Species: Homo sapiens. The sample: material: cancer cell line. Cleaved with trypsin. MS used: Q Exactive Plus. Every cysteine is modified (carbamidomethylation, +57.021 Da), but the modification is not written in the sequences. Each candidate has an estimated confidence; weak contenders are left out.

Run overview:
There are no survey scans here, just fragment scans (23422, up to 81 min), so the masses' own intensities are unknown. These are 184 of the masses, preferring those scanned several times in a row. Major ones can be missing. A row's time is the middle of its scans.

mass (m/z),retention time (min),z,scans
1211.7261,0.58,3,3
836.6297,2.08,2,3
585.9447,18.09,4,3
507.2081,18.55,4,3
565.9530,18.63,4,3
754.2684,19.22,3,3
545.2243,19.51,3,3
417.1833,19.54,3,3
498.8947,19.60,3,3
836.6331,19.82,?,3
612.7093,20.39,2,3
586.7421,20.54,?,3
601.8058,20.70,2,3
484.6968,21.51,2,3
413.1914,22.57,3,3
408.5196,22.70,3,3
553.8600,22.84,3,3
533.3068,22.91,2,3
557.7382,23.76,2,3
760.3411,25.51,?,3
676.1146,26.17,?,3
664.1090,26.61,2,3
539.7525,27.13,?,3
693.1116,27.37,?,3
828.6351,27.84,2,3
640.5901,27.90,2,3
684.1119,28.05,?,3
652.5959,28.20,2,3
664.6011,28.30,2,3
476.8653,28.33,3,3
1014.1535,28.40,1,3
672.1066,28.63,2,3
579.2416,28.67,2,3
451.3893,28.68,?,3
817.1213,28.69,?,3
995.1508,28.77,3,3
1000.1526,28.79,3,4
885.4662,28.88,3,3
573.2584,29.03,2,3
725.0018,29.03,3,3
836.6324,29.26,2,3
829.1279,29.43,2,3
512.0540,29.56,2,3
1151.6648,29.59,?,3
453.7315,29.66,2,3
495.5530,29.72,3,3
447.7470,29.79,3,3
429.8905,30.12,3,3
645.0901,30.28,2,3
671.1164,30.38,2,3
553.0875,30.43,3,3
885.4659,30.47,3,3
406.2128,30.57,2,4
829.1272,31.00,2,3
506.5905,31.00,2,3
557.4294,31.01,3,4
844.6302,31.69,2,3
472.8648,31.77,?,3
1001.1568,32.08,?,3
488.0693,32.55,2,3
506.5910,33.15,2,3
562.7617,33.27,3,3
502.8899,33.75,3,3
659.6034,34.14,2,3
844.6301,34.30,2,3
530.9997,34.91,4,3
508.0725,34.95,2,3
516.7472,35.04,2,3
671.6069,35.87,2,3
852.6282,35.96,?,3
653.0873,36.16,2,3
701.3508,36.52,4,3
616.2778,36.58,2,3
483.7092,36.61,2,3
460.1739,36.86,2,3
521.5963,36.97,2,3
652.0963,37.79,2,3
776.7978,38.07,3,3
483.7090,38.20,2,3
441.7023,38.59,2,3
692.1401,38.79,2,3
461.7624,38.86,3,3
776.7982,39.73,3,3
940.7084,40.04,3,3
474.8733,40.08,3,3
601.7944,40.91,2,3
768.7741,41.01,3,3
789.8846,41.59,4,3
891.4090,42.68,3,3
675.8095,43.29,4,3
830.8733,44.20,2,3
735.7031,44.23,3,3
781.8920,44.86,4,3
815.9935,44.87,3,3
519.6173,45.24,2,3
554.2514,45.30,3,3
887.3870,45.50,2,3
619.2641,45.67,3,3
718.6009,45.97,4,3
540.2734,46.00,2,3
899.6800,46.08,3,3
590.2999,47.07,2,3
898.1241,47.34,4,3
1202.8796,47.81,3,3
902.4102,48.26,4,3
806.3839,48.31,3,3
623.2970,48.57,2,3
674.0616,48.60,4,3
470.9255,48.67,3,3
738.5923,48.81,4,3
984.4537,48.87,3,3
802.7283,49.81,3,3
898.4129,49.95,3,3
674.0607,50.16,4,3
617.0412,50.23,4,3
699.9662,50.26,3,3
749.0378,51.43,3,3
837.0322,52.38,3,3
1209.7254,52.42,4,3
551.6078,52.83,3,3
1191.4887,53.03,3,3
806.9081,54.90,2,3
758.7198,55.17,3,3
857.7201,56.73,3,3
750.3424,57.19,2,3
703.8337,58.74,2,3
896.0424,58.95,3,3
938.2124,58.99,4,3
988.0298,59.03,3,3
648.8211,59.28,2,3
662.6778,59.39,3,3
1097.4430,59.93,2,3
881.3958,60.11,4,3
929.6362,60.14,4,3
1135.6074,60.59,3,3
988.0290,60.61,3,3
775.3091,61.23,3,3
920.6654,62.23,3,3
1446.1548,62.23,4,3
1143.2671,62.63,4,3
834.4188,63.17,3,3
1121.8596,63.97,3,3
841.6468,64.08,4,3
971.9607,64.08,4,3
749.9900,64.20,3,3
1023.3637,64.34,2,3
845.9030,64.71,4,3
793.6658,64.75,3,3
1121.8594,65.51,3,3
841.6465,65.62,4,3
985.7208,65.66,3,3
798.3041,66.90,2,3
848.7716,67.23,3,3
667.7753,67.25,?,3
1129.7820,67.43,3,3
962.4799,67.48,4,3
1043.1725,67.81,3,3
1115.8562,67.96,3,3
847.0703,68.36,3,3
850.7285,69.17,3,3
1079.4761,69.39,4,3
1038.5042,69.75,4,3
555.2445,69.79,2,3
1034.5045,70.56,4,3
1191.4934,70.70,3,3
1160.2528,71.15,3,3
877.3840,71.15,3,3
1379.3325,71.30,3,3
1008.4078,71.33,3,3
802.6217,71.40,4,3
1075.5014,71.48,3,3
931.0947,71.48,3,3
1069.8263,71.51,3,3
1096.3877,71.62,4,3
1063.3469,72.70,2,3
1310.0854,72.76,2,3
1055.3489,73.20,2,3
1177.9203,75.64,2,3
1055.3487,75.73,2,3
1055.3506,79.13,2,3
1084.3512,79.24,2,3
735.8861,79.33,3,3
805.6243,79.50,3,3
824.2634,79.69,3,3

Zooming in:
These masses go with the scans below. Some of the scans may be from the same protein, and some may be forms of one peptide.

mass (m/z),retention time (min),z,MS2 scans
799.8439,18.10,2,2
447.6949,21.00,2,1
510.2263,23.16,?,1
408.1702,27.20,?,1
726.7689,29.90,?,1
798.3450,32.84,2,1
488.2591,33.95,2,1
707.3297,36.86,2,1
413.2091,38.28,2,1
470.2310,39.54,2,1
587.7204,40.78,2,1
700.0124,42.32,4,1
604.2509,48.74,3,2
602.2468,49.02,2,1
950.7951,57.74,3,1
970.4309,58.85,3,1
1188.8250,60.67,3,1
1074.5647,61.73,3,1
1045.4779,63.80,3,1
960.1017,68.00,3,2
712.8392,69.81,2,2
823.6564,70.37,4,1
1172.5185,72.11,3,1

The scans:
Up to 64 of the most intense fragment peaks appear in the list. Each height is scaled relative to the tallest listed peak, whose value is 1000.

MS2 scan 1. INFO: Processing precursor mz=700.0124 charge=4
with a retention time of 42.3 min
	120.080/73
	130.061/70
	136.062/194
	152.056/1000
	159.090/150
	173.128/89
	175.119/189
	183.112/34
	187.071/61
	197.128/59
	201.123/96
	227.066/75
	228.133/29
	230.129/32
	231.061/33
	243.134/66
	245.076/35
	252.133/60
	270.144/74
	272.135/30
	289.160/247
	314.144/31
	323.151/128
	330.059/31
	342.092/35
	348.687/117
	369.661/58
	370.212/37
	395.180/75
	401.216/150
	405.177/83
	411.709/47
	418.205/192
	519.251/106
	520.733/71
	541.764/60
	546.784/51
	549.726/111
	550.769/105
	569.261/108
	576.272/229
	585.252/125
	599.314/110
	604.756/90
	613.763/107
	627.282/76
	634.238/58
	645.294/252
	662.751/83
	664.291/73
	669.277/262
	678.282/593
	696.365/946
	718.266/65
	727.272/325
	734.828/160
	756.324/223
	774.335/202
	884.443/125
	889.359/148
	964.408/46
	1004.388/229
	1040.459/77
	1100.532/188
ID: WAHDKFS[+79.9663]GEEGEIEDDES[+79.9663]GTENR (very high)
Source protein: Thyroid hormone receptor-associated protein 3 (THRAP3, Q9Y2W1)
Fragment ions:
mz,ion
175.119,y(1)
289.160,y(2)
418.205,y(3)
519.251,y(4)
576.272,y(5)
395.180,b(3)
634.238,b(10)++
662.751,b(11)++
727.272,b(12)++
272.135,y(2)-NH3
645.294,y(6)-H3PO4
323.151,y(6)-H3PO4++
774.335,y(7)-H3PO4
889.359,y(8)-H3PO4
1004.388,y(9)-H3PO4
1040.459,b(9)-H3PO4
520.733,b(9)-H3PO4++
585.252,b(10)-H3PO4++
613.763,b(11)-H3PO4++
678.282,b(12)-H3PO4++
718.266,b(12)-H2O++
734.828,b(13)-H3PO4++
230.129,a(2)
187.071,int. GE
227.066,int. ED-H2O
231.061,int. DD
243.134,int. EI
245.076,int. ED
120.080,F immonium
159.090,W immonium

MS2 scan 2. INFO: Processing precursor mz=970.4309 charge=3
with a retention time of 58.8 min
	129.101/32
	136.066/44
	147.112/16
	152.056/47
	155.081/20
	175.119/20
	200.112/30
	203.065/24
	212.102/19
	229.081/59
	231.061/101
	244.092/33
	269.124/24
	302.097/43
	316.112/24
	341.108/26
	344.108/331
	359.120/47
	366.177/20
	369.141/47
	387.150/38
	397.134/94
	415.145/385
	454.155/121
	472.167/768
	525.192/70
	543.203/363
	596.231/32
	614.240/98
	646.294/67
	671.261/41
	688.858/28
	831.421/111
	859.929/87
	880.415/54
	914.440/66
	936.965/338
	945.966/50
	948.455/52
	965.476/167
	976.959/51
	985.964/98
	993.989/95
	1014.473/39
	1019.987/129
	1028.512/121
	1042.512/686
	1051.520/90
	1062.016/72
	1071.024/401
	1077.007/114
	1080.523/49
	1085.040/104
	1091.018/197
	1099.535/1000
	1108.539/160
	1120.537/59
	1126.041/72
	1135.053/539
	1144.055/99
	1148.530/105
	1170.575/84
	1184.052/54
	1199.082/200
ID: not identified

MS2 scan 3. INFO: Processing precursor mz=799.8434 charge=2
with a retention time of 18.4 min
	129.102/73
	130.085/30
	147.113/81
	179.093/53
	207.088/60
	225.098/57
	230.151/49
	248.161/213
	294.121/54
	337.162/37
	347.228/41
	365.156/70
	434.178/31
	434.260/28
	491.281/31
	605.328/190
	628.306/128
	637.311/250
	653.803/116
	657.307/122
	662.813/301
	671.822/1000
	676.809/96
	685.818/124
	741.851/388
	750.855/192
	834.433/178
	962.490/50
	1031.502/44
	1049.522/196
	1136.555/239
ID: ASS[+79.9663]HSSQTQGGGSVTK (low); or AS[+79.9663]SHSSQTQGGGSVTK (very low)
The peaks do not settle the modification site.
Source protein: Prelamin-A/C (LMNA, P02545)
Fragment ions for the leading candidate:
mz,ion
147.113,y(1)
248.161,y(2)
347.228,y(3)
434.260,y(4)
491.281,y(5)
605.328,y(7)
834.433,y(9)
962.490,y(10)
1049.522,y(11)
1136.555,y(12)
637.311,y(13)++
129.102,y(1)-H2O
130.085,y(1)-NH3
230.151,y(2)-H2O
628.306,y(13)-H2O++
671.822,y(14)-H3PO4++
365.156,b(4)-H3PO4
750.855,parent-H3PO4++
207.088,int. HS-H2O
225.098,int. HS

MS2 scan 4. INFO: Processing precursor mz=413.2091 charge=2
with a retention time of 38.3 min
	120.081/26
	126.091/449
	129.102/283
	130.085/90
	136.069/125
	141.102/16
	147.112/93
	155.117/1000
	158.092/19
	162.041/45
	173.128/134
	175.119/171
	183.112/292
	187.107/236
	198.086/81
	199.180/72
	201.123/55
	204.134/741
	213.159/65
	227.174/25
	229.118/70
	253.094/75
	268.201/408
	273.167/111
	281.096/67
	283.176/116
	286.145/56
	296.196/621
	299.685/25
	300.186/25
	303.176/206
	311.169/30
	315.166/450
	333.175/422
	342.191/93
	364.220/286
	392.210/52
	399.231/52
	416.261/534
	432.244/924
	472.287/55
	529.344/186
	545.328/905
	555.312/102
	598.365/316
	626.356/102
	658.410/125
ID: S[+79.9663]LIVEGK (high); or S[+79.9663]ILVEGK (very low)
These differ only by I and L, which have the same mass.
Source protein: Protein DEK (DEK, P35659) (or a close relative)
Fragment ions for the leading candidate:
mz,ion
147.112,y(1)
204.134,y(2)
333.175,y(3)
432.244,y(4)
545.328,y(5)
273.167,y(5)++
658.410,y(6)
129.102,y(1)-H2O
130.085,y(1)-NH3
187.107,y(2)-NH3
315.166,y(3)-H2O
183.112,b(2)-H3PO4
296.196,b(3)-H3PO4
253.094,a(2)
364.220,parent-H3PO4++
199.180,int. LI-CO
201.123,int. VE-CO
213.159,int. IV
227.174,int. LI
229.118,int. VE

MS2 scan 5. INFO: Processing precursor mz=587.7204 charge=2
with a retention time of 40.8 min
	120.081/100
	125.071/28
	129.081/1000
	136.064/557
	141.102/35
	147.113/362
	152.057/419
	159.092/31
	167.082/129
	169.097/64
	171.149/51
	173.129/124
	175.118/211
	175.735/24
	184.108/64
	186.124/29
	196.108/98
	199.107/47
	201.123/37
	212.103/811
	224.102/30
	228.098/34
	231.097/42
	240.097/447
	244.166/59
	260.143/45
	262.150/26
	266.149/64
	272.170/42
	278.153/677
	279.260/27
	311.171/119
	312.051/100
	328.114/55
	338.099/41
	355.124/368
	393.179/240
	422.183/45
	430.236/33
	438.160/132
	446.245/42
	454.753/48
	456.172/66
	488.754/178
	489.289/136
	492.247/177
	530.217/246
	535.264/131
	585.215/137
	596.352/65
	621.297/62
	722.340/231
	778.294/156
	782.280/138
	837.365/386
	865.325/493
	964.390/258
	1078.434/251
ID: [+42.0106]-S[+79.9663]QDTEVDMK (very high)
Source protein: Amino acid transporter heavy chain SLC3A2 (SLC3A2, P08195)
Fragment ions:
mz,ion
147.113,y(1)
278.153,y(2)
393.179,y(3)
492.247,y(4)
621.297,y(5)
722.340,y(6)
837.365,y(7)
260.143,y(2)-H2O
240.097,b(2)-H3PO4
355.124,b(3)-H3PO4
456.172,b(4)-H3PO4
585.215,b(5)-H3PO4

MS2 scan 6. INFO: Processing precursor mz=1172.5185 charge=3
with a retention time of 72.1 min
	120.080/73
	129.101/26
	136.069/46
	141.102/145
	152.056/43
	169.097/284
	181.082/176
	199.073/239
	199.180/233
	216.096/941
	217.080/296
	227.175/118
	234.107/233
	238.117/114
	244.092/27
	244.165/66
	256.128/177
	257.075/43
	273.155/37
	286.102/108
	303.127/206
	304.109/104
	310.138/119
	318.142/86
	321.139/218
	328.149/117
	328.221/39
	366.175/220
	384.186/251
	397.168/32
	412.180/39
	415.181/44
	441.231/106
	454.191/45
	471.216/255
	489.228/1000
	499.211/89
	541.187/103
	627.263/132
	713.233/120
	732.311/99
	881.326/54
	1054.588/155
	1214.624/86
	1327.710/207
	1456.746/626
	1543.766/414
ID: LITSFLELHCLESPTELSQSS[+79.9663]DSEAGDPASQS (very low); or LITSFLELHCLESPTELSQS[+79.9663]SDSEAGDPASQS (very low); or LITSFLELHCLESPTELS[+79.9663]QSSDSEAGDPASQS (very low); or LITSFLELHCLESPTELSQSSDS[+79.9663]EAGDPASQS (very low)
The peaks do not settle the modification site.
Source protein: Cytochrome b-245 chaperone 1 (CYBC1, Q9BQA9), if the peptide is right
Fragment ions for the leading candidate:
mz,ion
234.107,y(2)
321.139,y(3)
489.228,y(5)
732.311,y(8)
227.175,b(2)
328.221,b(3)
1054.588,b(9)
1214.624,b(10)
1327.710,b(11)
1456.746,b(12)
1543.766,b(13)
216.096,y(2)-H2O
217.080,y(2)-NH3
303.127,y(3)-H2O
304.109,y(3)-NH3
471.216,y(5)-H2O
199.180,a(2)
141.102,int. PA-CO
169.097,int. PA
238.117,int. PAS-H2O
244.092,int. AGD
256.128,int. PAS
310.138,int. PTE-H2O
328.149,int. PTE
384.186,int. PASQ
415.181,int. ESPT
441.231,int. PTEL
120.080,F immonium

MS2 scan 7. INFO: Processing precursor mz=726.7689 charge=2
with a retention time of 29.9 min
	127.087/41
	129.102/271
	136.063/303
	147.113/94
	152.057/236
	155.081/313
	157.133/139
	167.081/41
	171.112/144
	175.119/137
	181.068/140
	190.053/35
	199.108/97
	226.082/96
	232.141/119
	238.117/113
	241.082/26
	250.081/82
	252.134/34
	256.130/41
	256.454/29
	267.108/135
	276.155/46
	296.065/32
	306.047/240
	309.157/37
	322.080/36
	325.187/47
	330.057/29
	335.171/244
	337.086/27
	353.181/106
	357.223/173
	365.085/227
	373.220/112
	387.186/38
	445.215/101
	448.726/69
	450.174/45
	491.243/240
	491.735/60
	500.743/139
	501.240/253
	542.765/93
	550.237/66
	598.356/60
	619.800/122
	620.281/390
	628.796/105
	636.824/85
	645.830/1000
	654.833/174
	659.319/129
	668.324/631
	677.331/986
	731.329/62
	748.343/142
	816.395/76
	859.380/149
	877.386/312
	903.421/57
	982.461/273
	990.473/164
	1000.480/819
ID: S[+79.9663]QS[+79.9663]IEQESQEK (very high)
Source protein: Pre-mRNA-splicing factor 38B (PRPF38B, Q5VTL8)
Fragment ions:
mz,ion
147.113,y(1)
276.155,y(2)
491.243,y(4)
620.281,y(5)
748.343,y(6)
877.386,y(7)
990.473,y(8)
296.065,b(2)
129.102,y(1)-H2O
387.186,y(3)-NH3
731.329,y(6)-NH3
859.380,y(7)-H2O
365.085,b(3)-H3PO4

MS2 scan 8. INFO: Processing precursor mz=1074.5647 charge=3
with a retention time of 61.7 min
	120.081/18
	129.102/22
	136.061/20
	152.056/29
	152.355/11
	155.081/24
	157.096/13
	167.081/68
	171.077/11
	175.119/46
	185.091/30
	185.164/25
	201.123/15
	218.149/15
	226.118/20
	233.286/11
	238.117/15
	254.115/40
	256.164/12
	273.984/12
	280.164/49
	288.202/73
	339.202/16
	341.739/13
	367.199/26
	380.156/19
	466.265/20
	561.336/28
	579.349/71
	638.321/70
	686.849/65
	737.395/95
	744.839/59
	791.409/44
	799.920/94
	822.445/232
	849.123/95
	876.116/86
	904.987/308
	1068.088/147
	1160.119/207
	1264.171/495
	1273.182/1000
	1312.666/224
ID: VLS[+79.9663]PSLPGAGGAGGLVPLPGAPGGRPSPPNPELR (high)
Source protein: Isoform C of T-box transcription factor TBX1 (TBX1, O43435-3)
Fragment ions:
mz,ion
175.119,y(1)
288.202,y(2)
822.445,y(7)
799.920,y(16)++
904.987,y(18)++
1068.088,y(22)++
1273.182,y(28)++
380.156,b(3)
791.409,y(16)-NH3++
1264.171,y(28)-H2O++
466.265,b(5)-H3PO4
579.349,b(6)-H3PO4
185.164,a(2)
155.081,int. PG
157.096,int. PS-CO
167.081,int. PS-H2O
185.091,int. PS
201.123,int. SL
226.118,int. PGA
339.202,int. LPGA

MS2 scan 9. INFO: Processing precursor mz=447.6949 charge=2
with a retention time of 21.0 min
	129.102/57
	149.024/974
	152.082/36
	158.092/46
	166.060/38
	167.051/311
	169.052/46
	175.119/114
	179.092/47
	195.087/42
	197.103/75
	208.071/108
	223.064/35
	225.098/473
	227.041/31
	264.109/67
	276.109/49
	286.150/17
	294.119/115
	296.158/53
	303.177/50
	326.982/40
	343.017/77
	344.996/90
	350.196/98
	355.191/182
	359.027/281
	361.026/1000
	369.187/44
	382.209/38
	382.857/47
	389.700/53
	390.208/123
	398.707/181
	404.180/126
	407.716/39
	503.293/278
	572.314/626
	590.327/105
ID: SHS[+79.9663]LSGAR (very high)
Source protein: Transmembrane protein 184B (TMEM184B, Q9Y519)
Fragment ions:
mz,ion
175.119,y(1)
303.177,y(3)
390.208,y(4)
503.293,y(5)
404.180,y(7)++
225.098,b(2)
158.092,y(1)-NH3
286.150,y(3)-NH3
572.314,y(6)-H3PO4
355.191,y(7)-H3PO4++
294.119,b(3)-H3PO4
197.103,a(2)
398.707,parent-H3PO4++

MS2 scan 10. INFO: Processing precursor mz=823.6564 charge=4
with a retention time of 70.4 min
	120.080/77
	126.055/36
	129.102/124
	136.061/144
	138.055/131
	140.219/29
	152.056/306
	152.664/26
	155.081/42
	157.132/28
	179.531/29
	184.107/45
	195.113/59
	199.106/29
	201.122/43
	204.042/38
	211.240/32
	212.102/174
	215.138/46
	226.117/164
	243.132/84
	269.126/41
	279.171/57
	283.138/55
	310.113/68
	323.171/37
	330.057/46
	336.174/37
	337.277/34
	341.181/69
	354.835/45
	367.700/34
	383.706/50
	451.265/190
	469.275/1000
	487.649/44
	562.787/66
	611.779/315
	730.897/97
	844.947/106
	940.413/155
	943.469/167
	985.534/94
ID: KT[+79.9663]PESFLGPNAALVDLDSLVSRPGPT[+79.9663]PPGAK (very low); or KT[+79.9663]PESFLGPNAALVDLDS[+79.9663]LVSRPGPTPPGAK (very low); or KT[+79.9663]PESFLGPNAALVDLDSLVS[+79.9663]RPGPTPPGAK (very low)
The peaks do not settle the modification site.
Source protein: Epsin-1 (EPN1, Q9Y6I3), if the peptide is right
Fragment ions for the leading candidate:
mz,ion
469.275,y(5)
943.469,y(18)++
310.113,b(2)
940.413,b(8)
611.779,b(11)++
129.102,y(1)-H2O
201.122,y(2)-NH3
730.897,y(15)-H3PO4++
844.947,y(17)-H3PO4++
562.787,b(11)-H3PO4++
155.081,int. GP
184.107,int. PN-CO
195.113,int. PP
212.102,int. PN
226.117,int. PGA
283.138,int. PNA
323.171,int. PPGA
120.080,F immonium

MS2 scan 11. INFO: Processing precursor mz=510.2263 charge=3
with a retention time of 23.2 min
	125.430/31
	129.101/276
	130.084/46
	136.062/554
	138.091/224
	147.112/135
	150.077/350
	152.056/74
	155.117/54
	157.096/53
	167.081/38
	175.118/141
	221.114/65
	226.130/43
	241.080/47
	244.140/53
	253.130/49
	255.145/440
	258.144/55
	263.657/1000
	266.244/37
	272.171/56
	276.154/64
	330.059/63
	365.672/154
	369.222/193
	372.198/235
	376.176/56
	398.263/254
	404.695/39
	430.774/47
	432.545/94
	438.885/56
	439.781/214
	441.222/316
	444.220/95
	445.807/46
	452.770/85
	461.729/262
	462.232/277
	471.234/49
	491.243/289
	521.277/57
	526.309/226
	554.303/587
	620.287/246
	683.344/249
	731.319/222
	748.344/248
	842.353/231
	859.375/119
Compared with scan 7, this peptide measures about 76.13 Da heavier. The peaks in common include that scan's y(1), y(2), y(4), y(5) and y(6). Moved by the same mass: that scan's b(2) to 372.198 (b(3) here).
ID: RSQS[+79.9663]IEQESQEK (very high)
Source protein: Pre-mRNA-splicing factor 38B (PRPF38B, Q5VTL8)
Fragment ions:
mz,ion
147.112,y(1)
276.154,y(2)
491.243,y(4)
620.287,y(5)
748.344,y(6)
244.140,b(2)
372.198,b(3)
129.101,y(1)-H2O
258.144,y(2)-H2O
731.319,y(6)-NH3
365.672,y(6)-H2O++
859.375,y(7)-H2O
226.130,b(2)-H2O
441.222,b(4)-H3PO4
221.114,b(4)-H3PO4++
554.303,b(5)-H3PO4
683.344,b(6)-H3PO4

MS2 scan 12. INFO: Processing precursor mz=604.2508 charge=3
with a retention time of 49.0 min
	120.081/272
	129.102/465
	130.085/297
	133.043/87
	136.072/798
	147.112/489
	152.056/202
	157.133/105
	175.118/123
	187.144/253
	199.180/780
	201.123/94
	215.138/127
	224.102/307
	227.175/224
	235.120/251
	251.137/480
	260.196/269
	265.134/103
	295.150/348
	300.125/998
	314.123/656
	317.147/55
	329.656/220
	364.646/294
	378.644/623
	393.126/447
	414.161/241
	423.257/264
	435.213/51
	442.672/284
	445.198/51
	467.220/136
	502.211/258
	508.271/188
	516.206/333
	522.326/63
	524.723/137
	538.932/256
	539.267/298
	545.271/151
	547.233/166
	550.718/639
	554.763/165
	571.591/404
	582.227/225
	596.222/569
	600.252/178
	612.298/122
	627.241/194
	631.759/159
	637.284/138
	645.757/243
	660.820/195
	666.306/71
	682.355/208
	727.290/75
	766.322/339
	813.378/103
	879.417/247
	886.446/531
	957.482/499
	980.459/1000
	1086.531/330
ID: S[+79.9663]RS[+79.9663]PHEAGFCVYLK (very high)
Source protein: RNA-binding protein 12 (RBM12, Q9NTZ6)
Fragment ions:
mz,ion
147.112,y(1)
260.196,y(2)
423.257,y(3)
522.326,y(4)
682.355,y(5)
886.446,y(7)
957.482,y(8)
1086.531,y(9)
612.298,y(10)++
660.820,y(11)++
129.102,y(1)-H2O
130.085,y(1)-NH3
435.213,y(7)-NH3++
393.126,b(3)-H3PO4
627.241,b(5)-H3PO4
314.123,b(5)-H3PO4++
378.644,b(6)-H3PO4++
414.161,b(7)-H3PO4++
442.672,b(8)-H3PO4++
516.206,b(9)-H3PO4++
596.222,b(10)-H3PO4++
645.757,b(11)-H3PO4++
727.290,b(12)-H3PO4++
571.591,parent-H3PO4+++
235.120,int. PH
120.081,F immonium
133.043,C(cam) immonium

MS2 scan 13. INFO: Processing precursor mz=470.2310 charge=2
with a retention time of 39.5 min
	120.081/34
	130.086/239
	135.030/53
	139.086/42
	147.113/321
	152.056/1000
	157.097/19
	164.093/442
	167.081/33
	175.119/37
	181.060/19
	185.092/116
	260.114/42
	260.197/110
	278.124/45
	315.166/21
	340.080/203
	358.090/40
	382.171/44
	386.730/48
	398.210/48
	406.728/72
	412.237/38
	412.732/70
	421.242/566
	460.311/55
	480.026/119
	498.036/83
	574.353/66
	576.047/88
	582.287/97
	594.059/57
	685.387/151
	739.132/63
ID: S[+79.9663]PTNSLLK (high)
Source protein: Protein Tob2 (TOB2, Q14106)
Fragment ions:
mz,ion
147.113,y(1)
260.197,y(2)
460.311,y(4)
574.353,y(5)
386.730,y(7)++
130.086,y(1)-NH3
167.081,b(2)-H3PO4
382.171,b(4)-H3PO4
582.287,b(6)-H3PO4
421.242,parent-H3PO4++
315.166,int. NSL

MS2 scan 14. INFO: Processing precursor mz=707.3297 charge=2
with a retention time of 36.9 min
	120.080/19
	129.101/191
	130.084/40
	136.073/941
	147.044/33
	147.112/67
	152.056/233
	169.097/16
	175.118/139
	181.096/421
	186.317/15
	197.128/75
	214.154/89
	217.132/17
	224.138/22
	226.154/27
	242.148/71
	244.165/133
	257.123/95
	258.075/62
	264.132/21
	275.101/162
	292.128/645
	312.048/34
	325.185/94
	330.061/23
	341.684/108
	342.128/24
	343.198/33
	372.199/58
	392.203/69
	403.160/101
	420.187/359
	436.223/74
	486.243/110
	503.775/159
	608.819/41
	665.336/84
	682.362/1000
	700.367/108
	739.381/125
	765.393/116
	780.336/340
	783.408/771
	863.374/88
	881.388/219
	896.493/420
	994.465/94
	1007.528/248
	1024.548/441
ID: YQQITPVNQS[+79.9663]R (very high)
Source protein: Mitogen-activated protein kinase kinase kinase 20 (MAP3K20, Q9NYL2)
Fragment ions:
mz,ion
175.118,y(1)
780.336,y(6)
881.388,y(7)
994.465,y(8)
292.128,b(2)
420.187,b(3)
372.199,y(3)-H3PO4
486.243,y(4)-H3PO4
682.362,y(6)-H3PO4
341.684,y(6)-H3PO4++
783.408,y(7)-H3PO4
863.374,y(7)-H2O
896.493,y(8)-H3PO4
1024.548,y(9)-H3PO4
275.101,b(2)-NH3
403.160,b(3)-NH3
264.132,a(2)
197.128,int. PV
214.154,int. QI-CO
242.148,int. QI
257.123,int. QQ
325.185,int. QIT-H2O
343.198,int. QIT
136.073,Y immonium

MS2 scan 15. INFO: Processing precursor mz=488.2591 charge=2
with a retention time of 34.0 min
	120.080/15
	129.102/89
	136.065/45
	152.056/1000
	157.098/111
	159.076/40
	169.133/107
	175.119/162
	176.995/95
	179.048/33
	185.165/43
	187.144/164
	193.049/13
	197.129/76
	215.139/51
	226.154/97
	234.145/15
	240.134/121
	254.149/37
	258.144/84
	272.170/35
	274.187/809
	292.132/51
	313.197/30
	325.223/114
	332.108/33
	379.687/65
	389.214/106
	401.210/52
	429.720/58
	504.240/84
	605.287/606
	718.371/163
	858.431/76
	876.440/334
ID: no reliable match

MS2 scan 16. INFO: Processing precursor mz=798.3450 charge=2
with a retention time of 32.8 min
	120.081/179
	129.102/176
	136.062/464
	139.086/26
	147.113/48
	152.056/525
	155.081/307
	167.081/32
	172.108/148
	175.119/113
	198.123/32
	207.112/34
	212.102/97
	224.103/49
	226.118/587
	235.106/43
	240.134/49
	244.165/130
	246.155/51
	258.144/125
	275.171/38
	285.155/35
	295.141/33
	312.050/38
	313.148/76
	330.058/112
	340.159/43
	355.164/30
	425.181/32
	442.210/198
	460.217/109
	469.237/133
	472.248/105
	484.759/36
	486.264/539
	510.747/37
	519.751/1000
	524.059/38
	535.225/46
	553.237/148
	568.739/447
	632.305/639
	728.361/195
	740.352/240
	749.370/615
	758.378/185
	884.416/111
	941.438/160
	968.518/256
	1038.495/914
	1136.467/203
ID: FSPGAPGGS[+79.9663]GSQPNQK (high)
Source protein: Zyxin (ZYX, Q15942)
Fragment ions:
mz,ion
147.113,y(1)
275.171,y(2)
486.264,y(4)
758.378,y(7)
1136.467,y(11)
568.739,y(11)++
235.106,b(2)
460.217,b(5)
129.102,y(1)-H2O
258.144,y(2)-NH3
469.237,y(4)-NH3
884.416,y(9)-H3PO4
941.438,y(10)-H3PO4
1038.495,y(11)-H3PO4
519.751,y(11)-H3PO4++
632.305,y(14)-H3PO4++
442.210,b(5)-H2O
207.112,a(2)
155.081,int. PG
198.123,int. QP-CO
212.102,int. PN
226.118,int. QP
295.141,int. SQP-H2O
313.148,int. SQP
340.159,int. QPN
120.081,F immonium

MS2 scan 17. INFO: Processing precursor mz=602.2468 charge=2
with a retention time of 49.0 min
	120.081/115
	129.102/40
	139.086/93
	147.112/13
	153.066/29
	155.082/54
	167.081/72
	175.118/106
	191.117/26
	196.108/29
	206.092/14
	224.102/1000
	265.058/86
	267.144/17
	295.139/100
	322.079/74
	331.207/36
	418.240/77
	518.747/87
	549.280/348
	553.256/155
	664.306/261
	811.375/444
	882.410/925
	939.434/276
ID: S[+79.9663]PGAFDMSGVR (very high)
Source protein: Epsin-1 (EPN1, Q9Y6I3)
Fragment ions:
mz,ion
175.118,y(1)
331.207,y(3)
418.240,y(4)
549.280,y(5)
664.306,y(6)
811.375,y(7)
882.410,y(8)
939.434,y(9)
518.747,y(10)++
265.058,b(2)
322.079,b(3)
167.081,b(2)-H3PO4
224.102,b(3)-H3PO4
295.139,b(4)-H3PO4
553.256,parent-H3PO4++
155.082,int. PG
120.081,F immonium

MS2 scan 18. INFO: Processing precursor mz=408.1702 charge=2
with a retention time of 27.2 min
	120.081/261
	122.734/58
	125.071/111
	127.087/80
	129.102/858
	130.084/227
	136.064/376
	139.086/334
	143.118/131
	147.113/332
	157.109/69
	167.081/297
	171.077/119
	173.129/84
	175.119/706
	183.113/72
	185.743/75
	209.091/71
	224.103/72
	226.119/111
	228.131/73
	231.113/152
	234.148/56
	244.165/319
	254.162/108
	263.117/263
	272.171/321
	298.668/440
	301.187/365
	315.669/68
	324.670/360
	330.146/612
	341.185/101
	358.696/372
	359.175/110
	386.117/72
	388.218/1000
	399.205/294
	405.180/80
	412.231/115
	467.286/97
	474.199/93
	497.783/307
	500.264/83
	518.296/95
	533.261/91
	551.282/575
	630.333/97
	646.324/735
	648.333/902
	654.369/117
ID: S[+79.9663]PYSGPK (very high)
Source protein: RNA-binding protein 39 (RBM39, Q14498)
Fragment ions:
mz,ion
147.113,y(1)
244.165,y(2)
301.187,y(3)
388.218,y(4)
551.282,y(5)
648.333,y(6)
324.670,y(6)++
129.102,y(1)-H2O
130.084,y(1)-NH3
167.081,b(2)-H3PO4
330.146,b(3)-H3PO4
474.199,b(5)-H3PO4

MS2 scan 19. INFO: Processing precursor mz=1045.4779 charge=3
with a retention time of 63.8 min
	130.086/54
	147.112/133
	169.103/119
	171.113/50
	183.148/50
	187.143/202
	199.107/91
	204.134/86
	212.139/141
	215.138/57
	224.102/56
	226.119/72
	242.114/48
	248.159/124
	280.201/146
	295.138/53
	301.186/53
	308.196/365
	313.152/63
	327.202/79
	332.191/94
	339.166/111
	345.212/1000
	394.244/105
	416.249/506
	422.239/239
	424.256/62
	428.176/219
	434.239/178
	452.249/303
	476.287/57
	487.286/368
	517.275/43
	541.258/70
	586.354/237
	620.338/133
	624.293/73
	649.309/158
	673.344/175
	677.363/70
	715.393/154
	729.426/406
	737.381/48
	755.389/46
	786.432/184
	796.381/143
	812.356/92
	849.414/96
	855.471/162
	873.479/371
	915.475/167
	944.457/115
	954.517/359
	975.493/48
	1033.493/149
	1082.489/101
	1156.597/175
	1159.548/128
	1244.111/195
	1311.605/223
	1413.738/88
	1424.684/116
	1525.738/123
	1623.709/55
ID: GSPPLPAGPVPSQDITLS[+79.9663]S[+79.9663]EEEAEVAAPTK (moderate); or GSPPLPAGPVPSQDIT[+79.9663]LSS[+79.9663]EEEAEVAAPTK (very low); or GSPPLPAGPVPSQDIT[+79.9663]LS[+79.9663]SEEEAEVAAPTK (very low)
The peaks do not settle the modification site.
Source protein: Rab-like protein 6 (RABL6, Q3YEC7)
Fragment ions for the leading candidate:
mz,ion
147.112,y(1)
248.159,y(2)
345.212,y(3)
416.249,y(4)
487.286,y(5)
586.354,y(6)
715.393,y(7)
786.432,y(8)
915.475,y(9)
242.114,b(3)
339.166,b(4)
452.249,b(5)
620.338,b(7)
677.363,b(8)
873.479,b(10)
1413.738,b(15)
130.086,y(1)-NH3
327.202,y(3)-H2O
1623.709,y(15)-H3PO4
812.356,y(15)-H3PO4++
1082.489,y(20)-H3PO4++
224.102,b(3)-H2O
434.239,b(5)-H2O
855.471,b(10)-H2O
424.256,a(5)
171.113,int. VA
187.143,int. IT-CO
199.107,int. PT
215.138,int. IT
226.119,int. PAG
295.138,int. PSQ-H2O
308.196,int. PPL
313.152,int. PSQ
422.239,int. PAGPV
428.176,int. PSQD
476.287,int. PPLPA
541.258,int. PSQDI
624.293,int. PVPSQD

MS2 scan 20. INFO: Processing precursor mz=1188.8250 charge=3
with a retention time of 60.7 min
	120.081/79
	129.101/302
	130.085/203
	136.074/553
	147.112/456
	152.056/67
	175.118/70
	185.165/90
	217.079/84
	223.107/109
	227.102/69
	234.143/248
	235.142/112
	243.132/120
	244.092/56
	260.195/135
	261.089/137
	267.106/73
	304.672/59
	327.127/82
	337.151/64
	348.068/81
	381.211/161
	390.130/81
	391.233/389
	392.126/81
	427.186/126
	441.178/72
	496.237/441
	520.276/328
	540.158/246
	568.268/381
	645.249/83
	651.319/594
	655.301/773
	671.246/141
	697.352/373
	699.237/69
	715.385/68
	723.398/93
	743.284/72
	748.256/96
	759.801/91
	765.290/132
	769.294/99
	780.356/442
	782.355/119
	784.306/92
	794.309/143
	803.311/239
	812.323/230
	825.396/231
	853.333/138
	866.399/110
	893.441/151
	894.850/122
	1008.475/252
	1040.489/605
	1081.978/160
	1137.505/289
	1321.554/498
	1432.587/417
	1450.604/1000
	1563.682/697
ID: STEHLSPNDNENDTSYVIES[+79.9663]DEDLEMEMLK (high)
Source protein: Bifunctional 3'-5' exonuclease/ATP-dependent helicase WRN (WRN, Q14191)
Fragment ions:
mz,ion
147.112,y(1)
260.195,y(2)
391.233,y(3)
520.276,y(4)
651.319,y(5)
780.356,y(6)
893.441,y(7)
1008.475,y(8)
1137.505,y(9)
568.268,b(5)
655.301,b(6)
866.399,b(8)
129.101,y(1)-H2O
130.085,y(1)-NH3
1321.554,y(11)-H3PO4
1450.604,y(12)-H3PO4
1563.682,y(13)-H3PO4
782.355,y(13)-H3PO4++
769.294,b(14)-NH3++
812.323,b(15)-H2O++
217.079,int. DT
243.132,int. IE
244.092,int. NE
261.089,int. EM
267.106,int. EH
327.127,int. PND
390.130,int. EME
392.126,int. MEM
136.074,Y immonium

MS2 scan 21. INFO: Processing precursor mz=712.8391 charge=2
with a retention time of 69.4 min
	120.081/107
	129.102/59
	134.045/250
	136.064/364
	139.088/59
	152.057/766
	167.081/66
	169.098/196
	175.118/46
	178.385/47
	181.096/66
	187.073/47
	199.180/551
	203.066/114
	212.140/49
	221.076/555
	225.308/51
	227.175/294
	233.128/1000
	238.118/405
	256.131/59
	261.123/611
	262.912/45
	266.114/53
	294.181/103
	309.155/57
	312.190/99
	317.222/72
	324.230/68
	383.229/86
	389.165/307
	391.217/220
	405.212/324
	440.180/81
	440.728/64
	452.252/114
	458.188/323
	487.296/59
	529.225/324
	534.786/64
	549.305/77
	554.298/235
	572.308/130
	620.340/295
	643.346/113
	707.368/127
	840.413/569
ID: LLPYPTLAS[+79.9663]PASD (very high)
Source protein: TCF3 fusion partner (TFPT, P0C1Z6)
Fragment ions:
mz,ion
134.045,y(1)
221.076,y(2)
389.165,y(4)
227.175,b(2)
324.230,b(3)
487.296,b(4)
203.066,y(2)-H2O
458.188,y(5)-H3PO4
529.225,y(6)-H3PO4
840.413,y(9)-H3PO4
199.180,a(2)
238.118,int. PAS-H2O
256.131,int. PAS
294.181,int. PTL-H2O
312.190,int. PTL
383.229,int. PTLA
572.308,int. PYPTL
643.346,int. PYPTLA

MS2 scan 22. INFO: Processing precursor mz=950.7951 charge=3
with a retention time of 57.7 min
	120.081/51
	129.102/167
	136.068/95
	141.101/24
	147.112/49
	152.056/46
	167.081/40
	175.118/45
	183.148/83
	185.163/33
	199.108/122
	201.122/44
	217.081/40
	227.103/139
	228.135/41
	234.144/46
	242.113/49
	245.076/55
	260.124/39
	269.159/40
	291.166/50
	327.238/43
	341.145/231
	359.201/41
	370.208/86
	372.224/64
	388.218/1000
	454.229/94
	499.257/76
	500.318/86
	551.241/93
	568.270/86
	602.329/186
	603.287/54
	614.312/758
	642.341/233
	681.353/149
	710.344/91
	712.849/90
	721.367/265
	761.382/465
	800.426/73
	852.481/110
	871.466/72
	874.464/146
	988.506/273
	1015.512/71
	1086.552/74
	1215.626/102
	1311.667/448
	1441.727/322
ID: KVVGSMPTAGSAGS[+79.9663]VPENLNLFPEPGSK (high); or KVVGSMPTAGS[+79.9663]AGSVPENLNLFPEPGSK (very low)
The peaks do not settle the modification site.
Source protein: Stromal membrane-associated protein 2 (SMAP2, Q8WU79)
Fragment ions for the leading candidate:
mz,ion
147.112,y(1)
234.144,y(2)
291.166,y(3)
388.218,y(4)
614.312,y(6)
761.382,y(7)
874.464,y(8)
988.506,y(9)
1215.626,y(11)
1441.727,y(13)
721.367,y(13)++
327.238,b(3)
602.329,b(6)
800.426,b(8)
871.466,b(9)
1015.512,b(11)
1086.552,b(12)
129.102,y(1)-H2O
370.208,y(4)-H2O
712.849,y(13)-NH3++
1311.667,b(15)-H3PO4
199.108,int. PT
227.103,int. PE
228.135,int. NL
242.113,int. PGS
341.145,int. PEN
454.229,int. PENL
568.270,int. PENLN
681.353,int. PENLNL
120.081,F immonium

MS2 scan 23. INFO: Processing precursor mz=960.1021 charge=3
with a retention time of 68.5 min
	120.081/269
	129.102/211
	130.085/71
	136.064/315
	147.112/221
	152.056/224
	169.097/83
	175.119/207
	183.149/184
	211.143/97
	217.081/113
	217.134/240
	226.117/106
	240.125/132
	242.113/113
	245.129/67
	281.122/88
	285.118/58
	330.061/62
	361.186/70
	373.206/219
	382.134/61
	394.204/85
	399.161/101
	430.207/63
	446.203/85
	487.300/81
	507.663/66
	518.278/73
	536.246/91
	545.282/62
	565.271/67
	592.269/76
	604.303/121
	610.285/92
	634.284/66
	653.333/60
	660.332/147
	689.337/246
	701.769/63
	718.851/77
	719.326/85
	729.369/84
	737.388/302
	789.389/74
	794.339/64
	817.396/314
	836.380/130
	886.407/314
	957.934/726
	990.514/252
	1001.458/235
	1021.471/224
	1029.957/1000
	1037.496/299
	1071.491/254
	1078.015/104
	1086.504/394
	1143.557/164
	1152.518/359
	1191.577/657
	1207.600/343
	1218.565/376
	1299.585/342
ID: S[+79.9663]QSNPILGSPFFSHFDGQDSYAAAVR (moderate); or SQS[+79.9663]NPILGSPFFSHFDGQDSYAAAVR (very low)
The peaks do not settle the modification site.
Source protein: Mitogen-activated protein kinase kinase kinase 20 (MAP3K20, Q9NYL2)
Fragment ions for the leading candidate:
mz,ion
175.119,y(1)
487.300,y(5)
737.388,y(7)
1037.496,y(10)
1152.518,y(11)
1299.585,y(12)
957.934,y(17)++
1001.458,y(18)++
1029.957,y(19)++
1086.504,y(20)++
1191.577,y(22)++
285.118,b(3)-H3PO4
399.161,b(4)-H3PO4
183.149,int. PI-CO
211.143,int. PI
217.134,int. PF-CO
242.113,int. GSP
245.129,int. PF
120.081,F immonium

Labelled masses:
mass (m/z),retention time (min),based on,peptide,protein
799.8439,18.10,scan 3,ASS[+79.9663]HSSQTQGGGSVTK (site uncertain),LMNA
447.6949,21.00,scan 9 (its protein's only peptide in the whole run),SHS[+79.9663]LSGAR,TMEM184B (rests on one peptide)
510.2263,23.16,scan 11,RSQS[+79.9663]IEQESQEK,PRPF38B
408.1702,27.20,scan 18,S[+79.9663]PYSGPK,RBM39
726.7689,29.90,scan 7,S[+79.9663]QS[+79.9663]IEQESQEK,PRPF38B
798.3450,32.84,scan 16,FSPGAPGGS[+79.9663]GSQPNQK,ZYX
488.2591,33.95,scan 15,no label,-
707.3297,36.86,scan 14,YQQITPVNQS[+79.9663]R,MAP3K20
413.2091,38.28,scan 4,S[+79.9663]LIVEGK,DEK (or a close relative)
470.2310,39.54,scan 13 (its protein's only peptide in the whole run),S[+79.9663]PTNSLLK,TOB2 (rests on one peptide)
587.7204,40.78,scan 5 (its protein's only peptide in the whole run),[+42.0106]-S[+79.9663]QDTEVDMK,SLC3A2 (rests on one peptide)
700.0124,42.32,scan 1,WAHDKFS[+79.9663]GEEGEIEDDES[+79.9663]GTENR,THRAP3
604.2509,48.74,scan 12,S[+79.9663]RS[+79.9663]PHEAGFCVYLK,RBM12
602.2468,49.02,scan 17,S[+79.9663]PGAFDMSGVR,EPN1
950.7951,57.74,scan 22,KVVGSMPTAGSAGS[+79.9663]VPENLNLFPEPGSK (site uncertain),SMAP2
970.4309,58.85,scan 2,no label,-
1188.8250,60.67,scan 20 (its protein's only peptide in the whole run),STEHLSPNDNENDTSYVIES[+79.9663]DEDLEMEMLK,WRN (rests on one peptide)
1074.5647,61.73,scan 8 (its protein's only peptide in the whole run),VLS[+79.9663]PSLPGAGGAGGLVPLPGAPGGRPSPPNPELR,TBX1 (rests on one peptide)
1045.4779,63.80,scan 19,GSPPLPAGPVPSQDITLS[+79.9663]S[+79.9663]EEEAEVAAPTK (site uncertain),RABL6
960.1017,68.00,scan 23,S[+79.9663]QSNPILGSPFFSHFDGQDSYAAAVR (site uncertain),MAP3K20
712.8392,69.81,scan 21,LLPYPTLAS[+79.9663]PASD,TFPT
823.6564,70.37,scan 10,KT[+79.9663]PESFLGPNAALVDLDSLVSRPGPT[+79.9663]PPGAK (only a guess),"EPN1, if the peptide is right"
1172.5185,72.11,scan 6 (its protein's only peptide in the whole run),LITSFLELHCLESPTELSQSS[+79.9663]DSEAGDPASQS (only a guess),"CYBC1, if the peptide is right (rests on one peptide)"

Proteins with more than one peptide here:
- Scans 7 and 11: 2 peptides of Pre-mRNA-splicing factor 38B (PRPF38B, Q5VTL8). These scans cover residues 526-537 of its 546 residues.
- Scans 14 and 23: 2 peptides of Mitogen-activated protein kinase kinase kinase 20 (MAP3K20, Q9NYL2). These scans cover residues 591-616 and 624-634 of its 800 residues.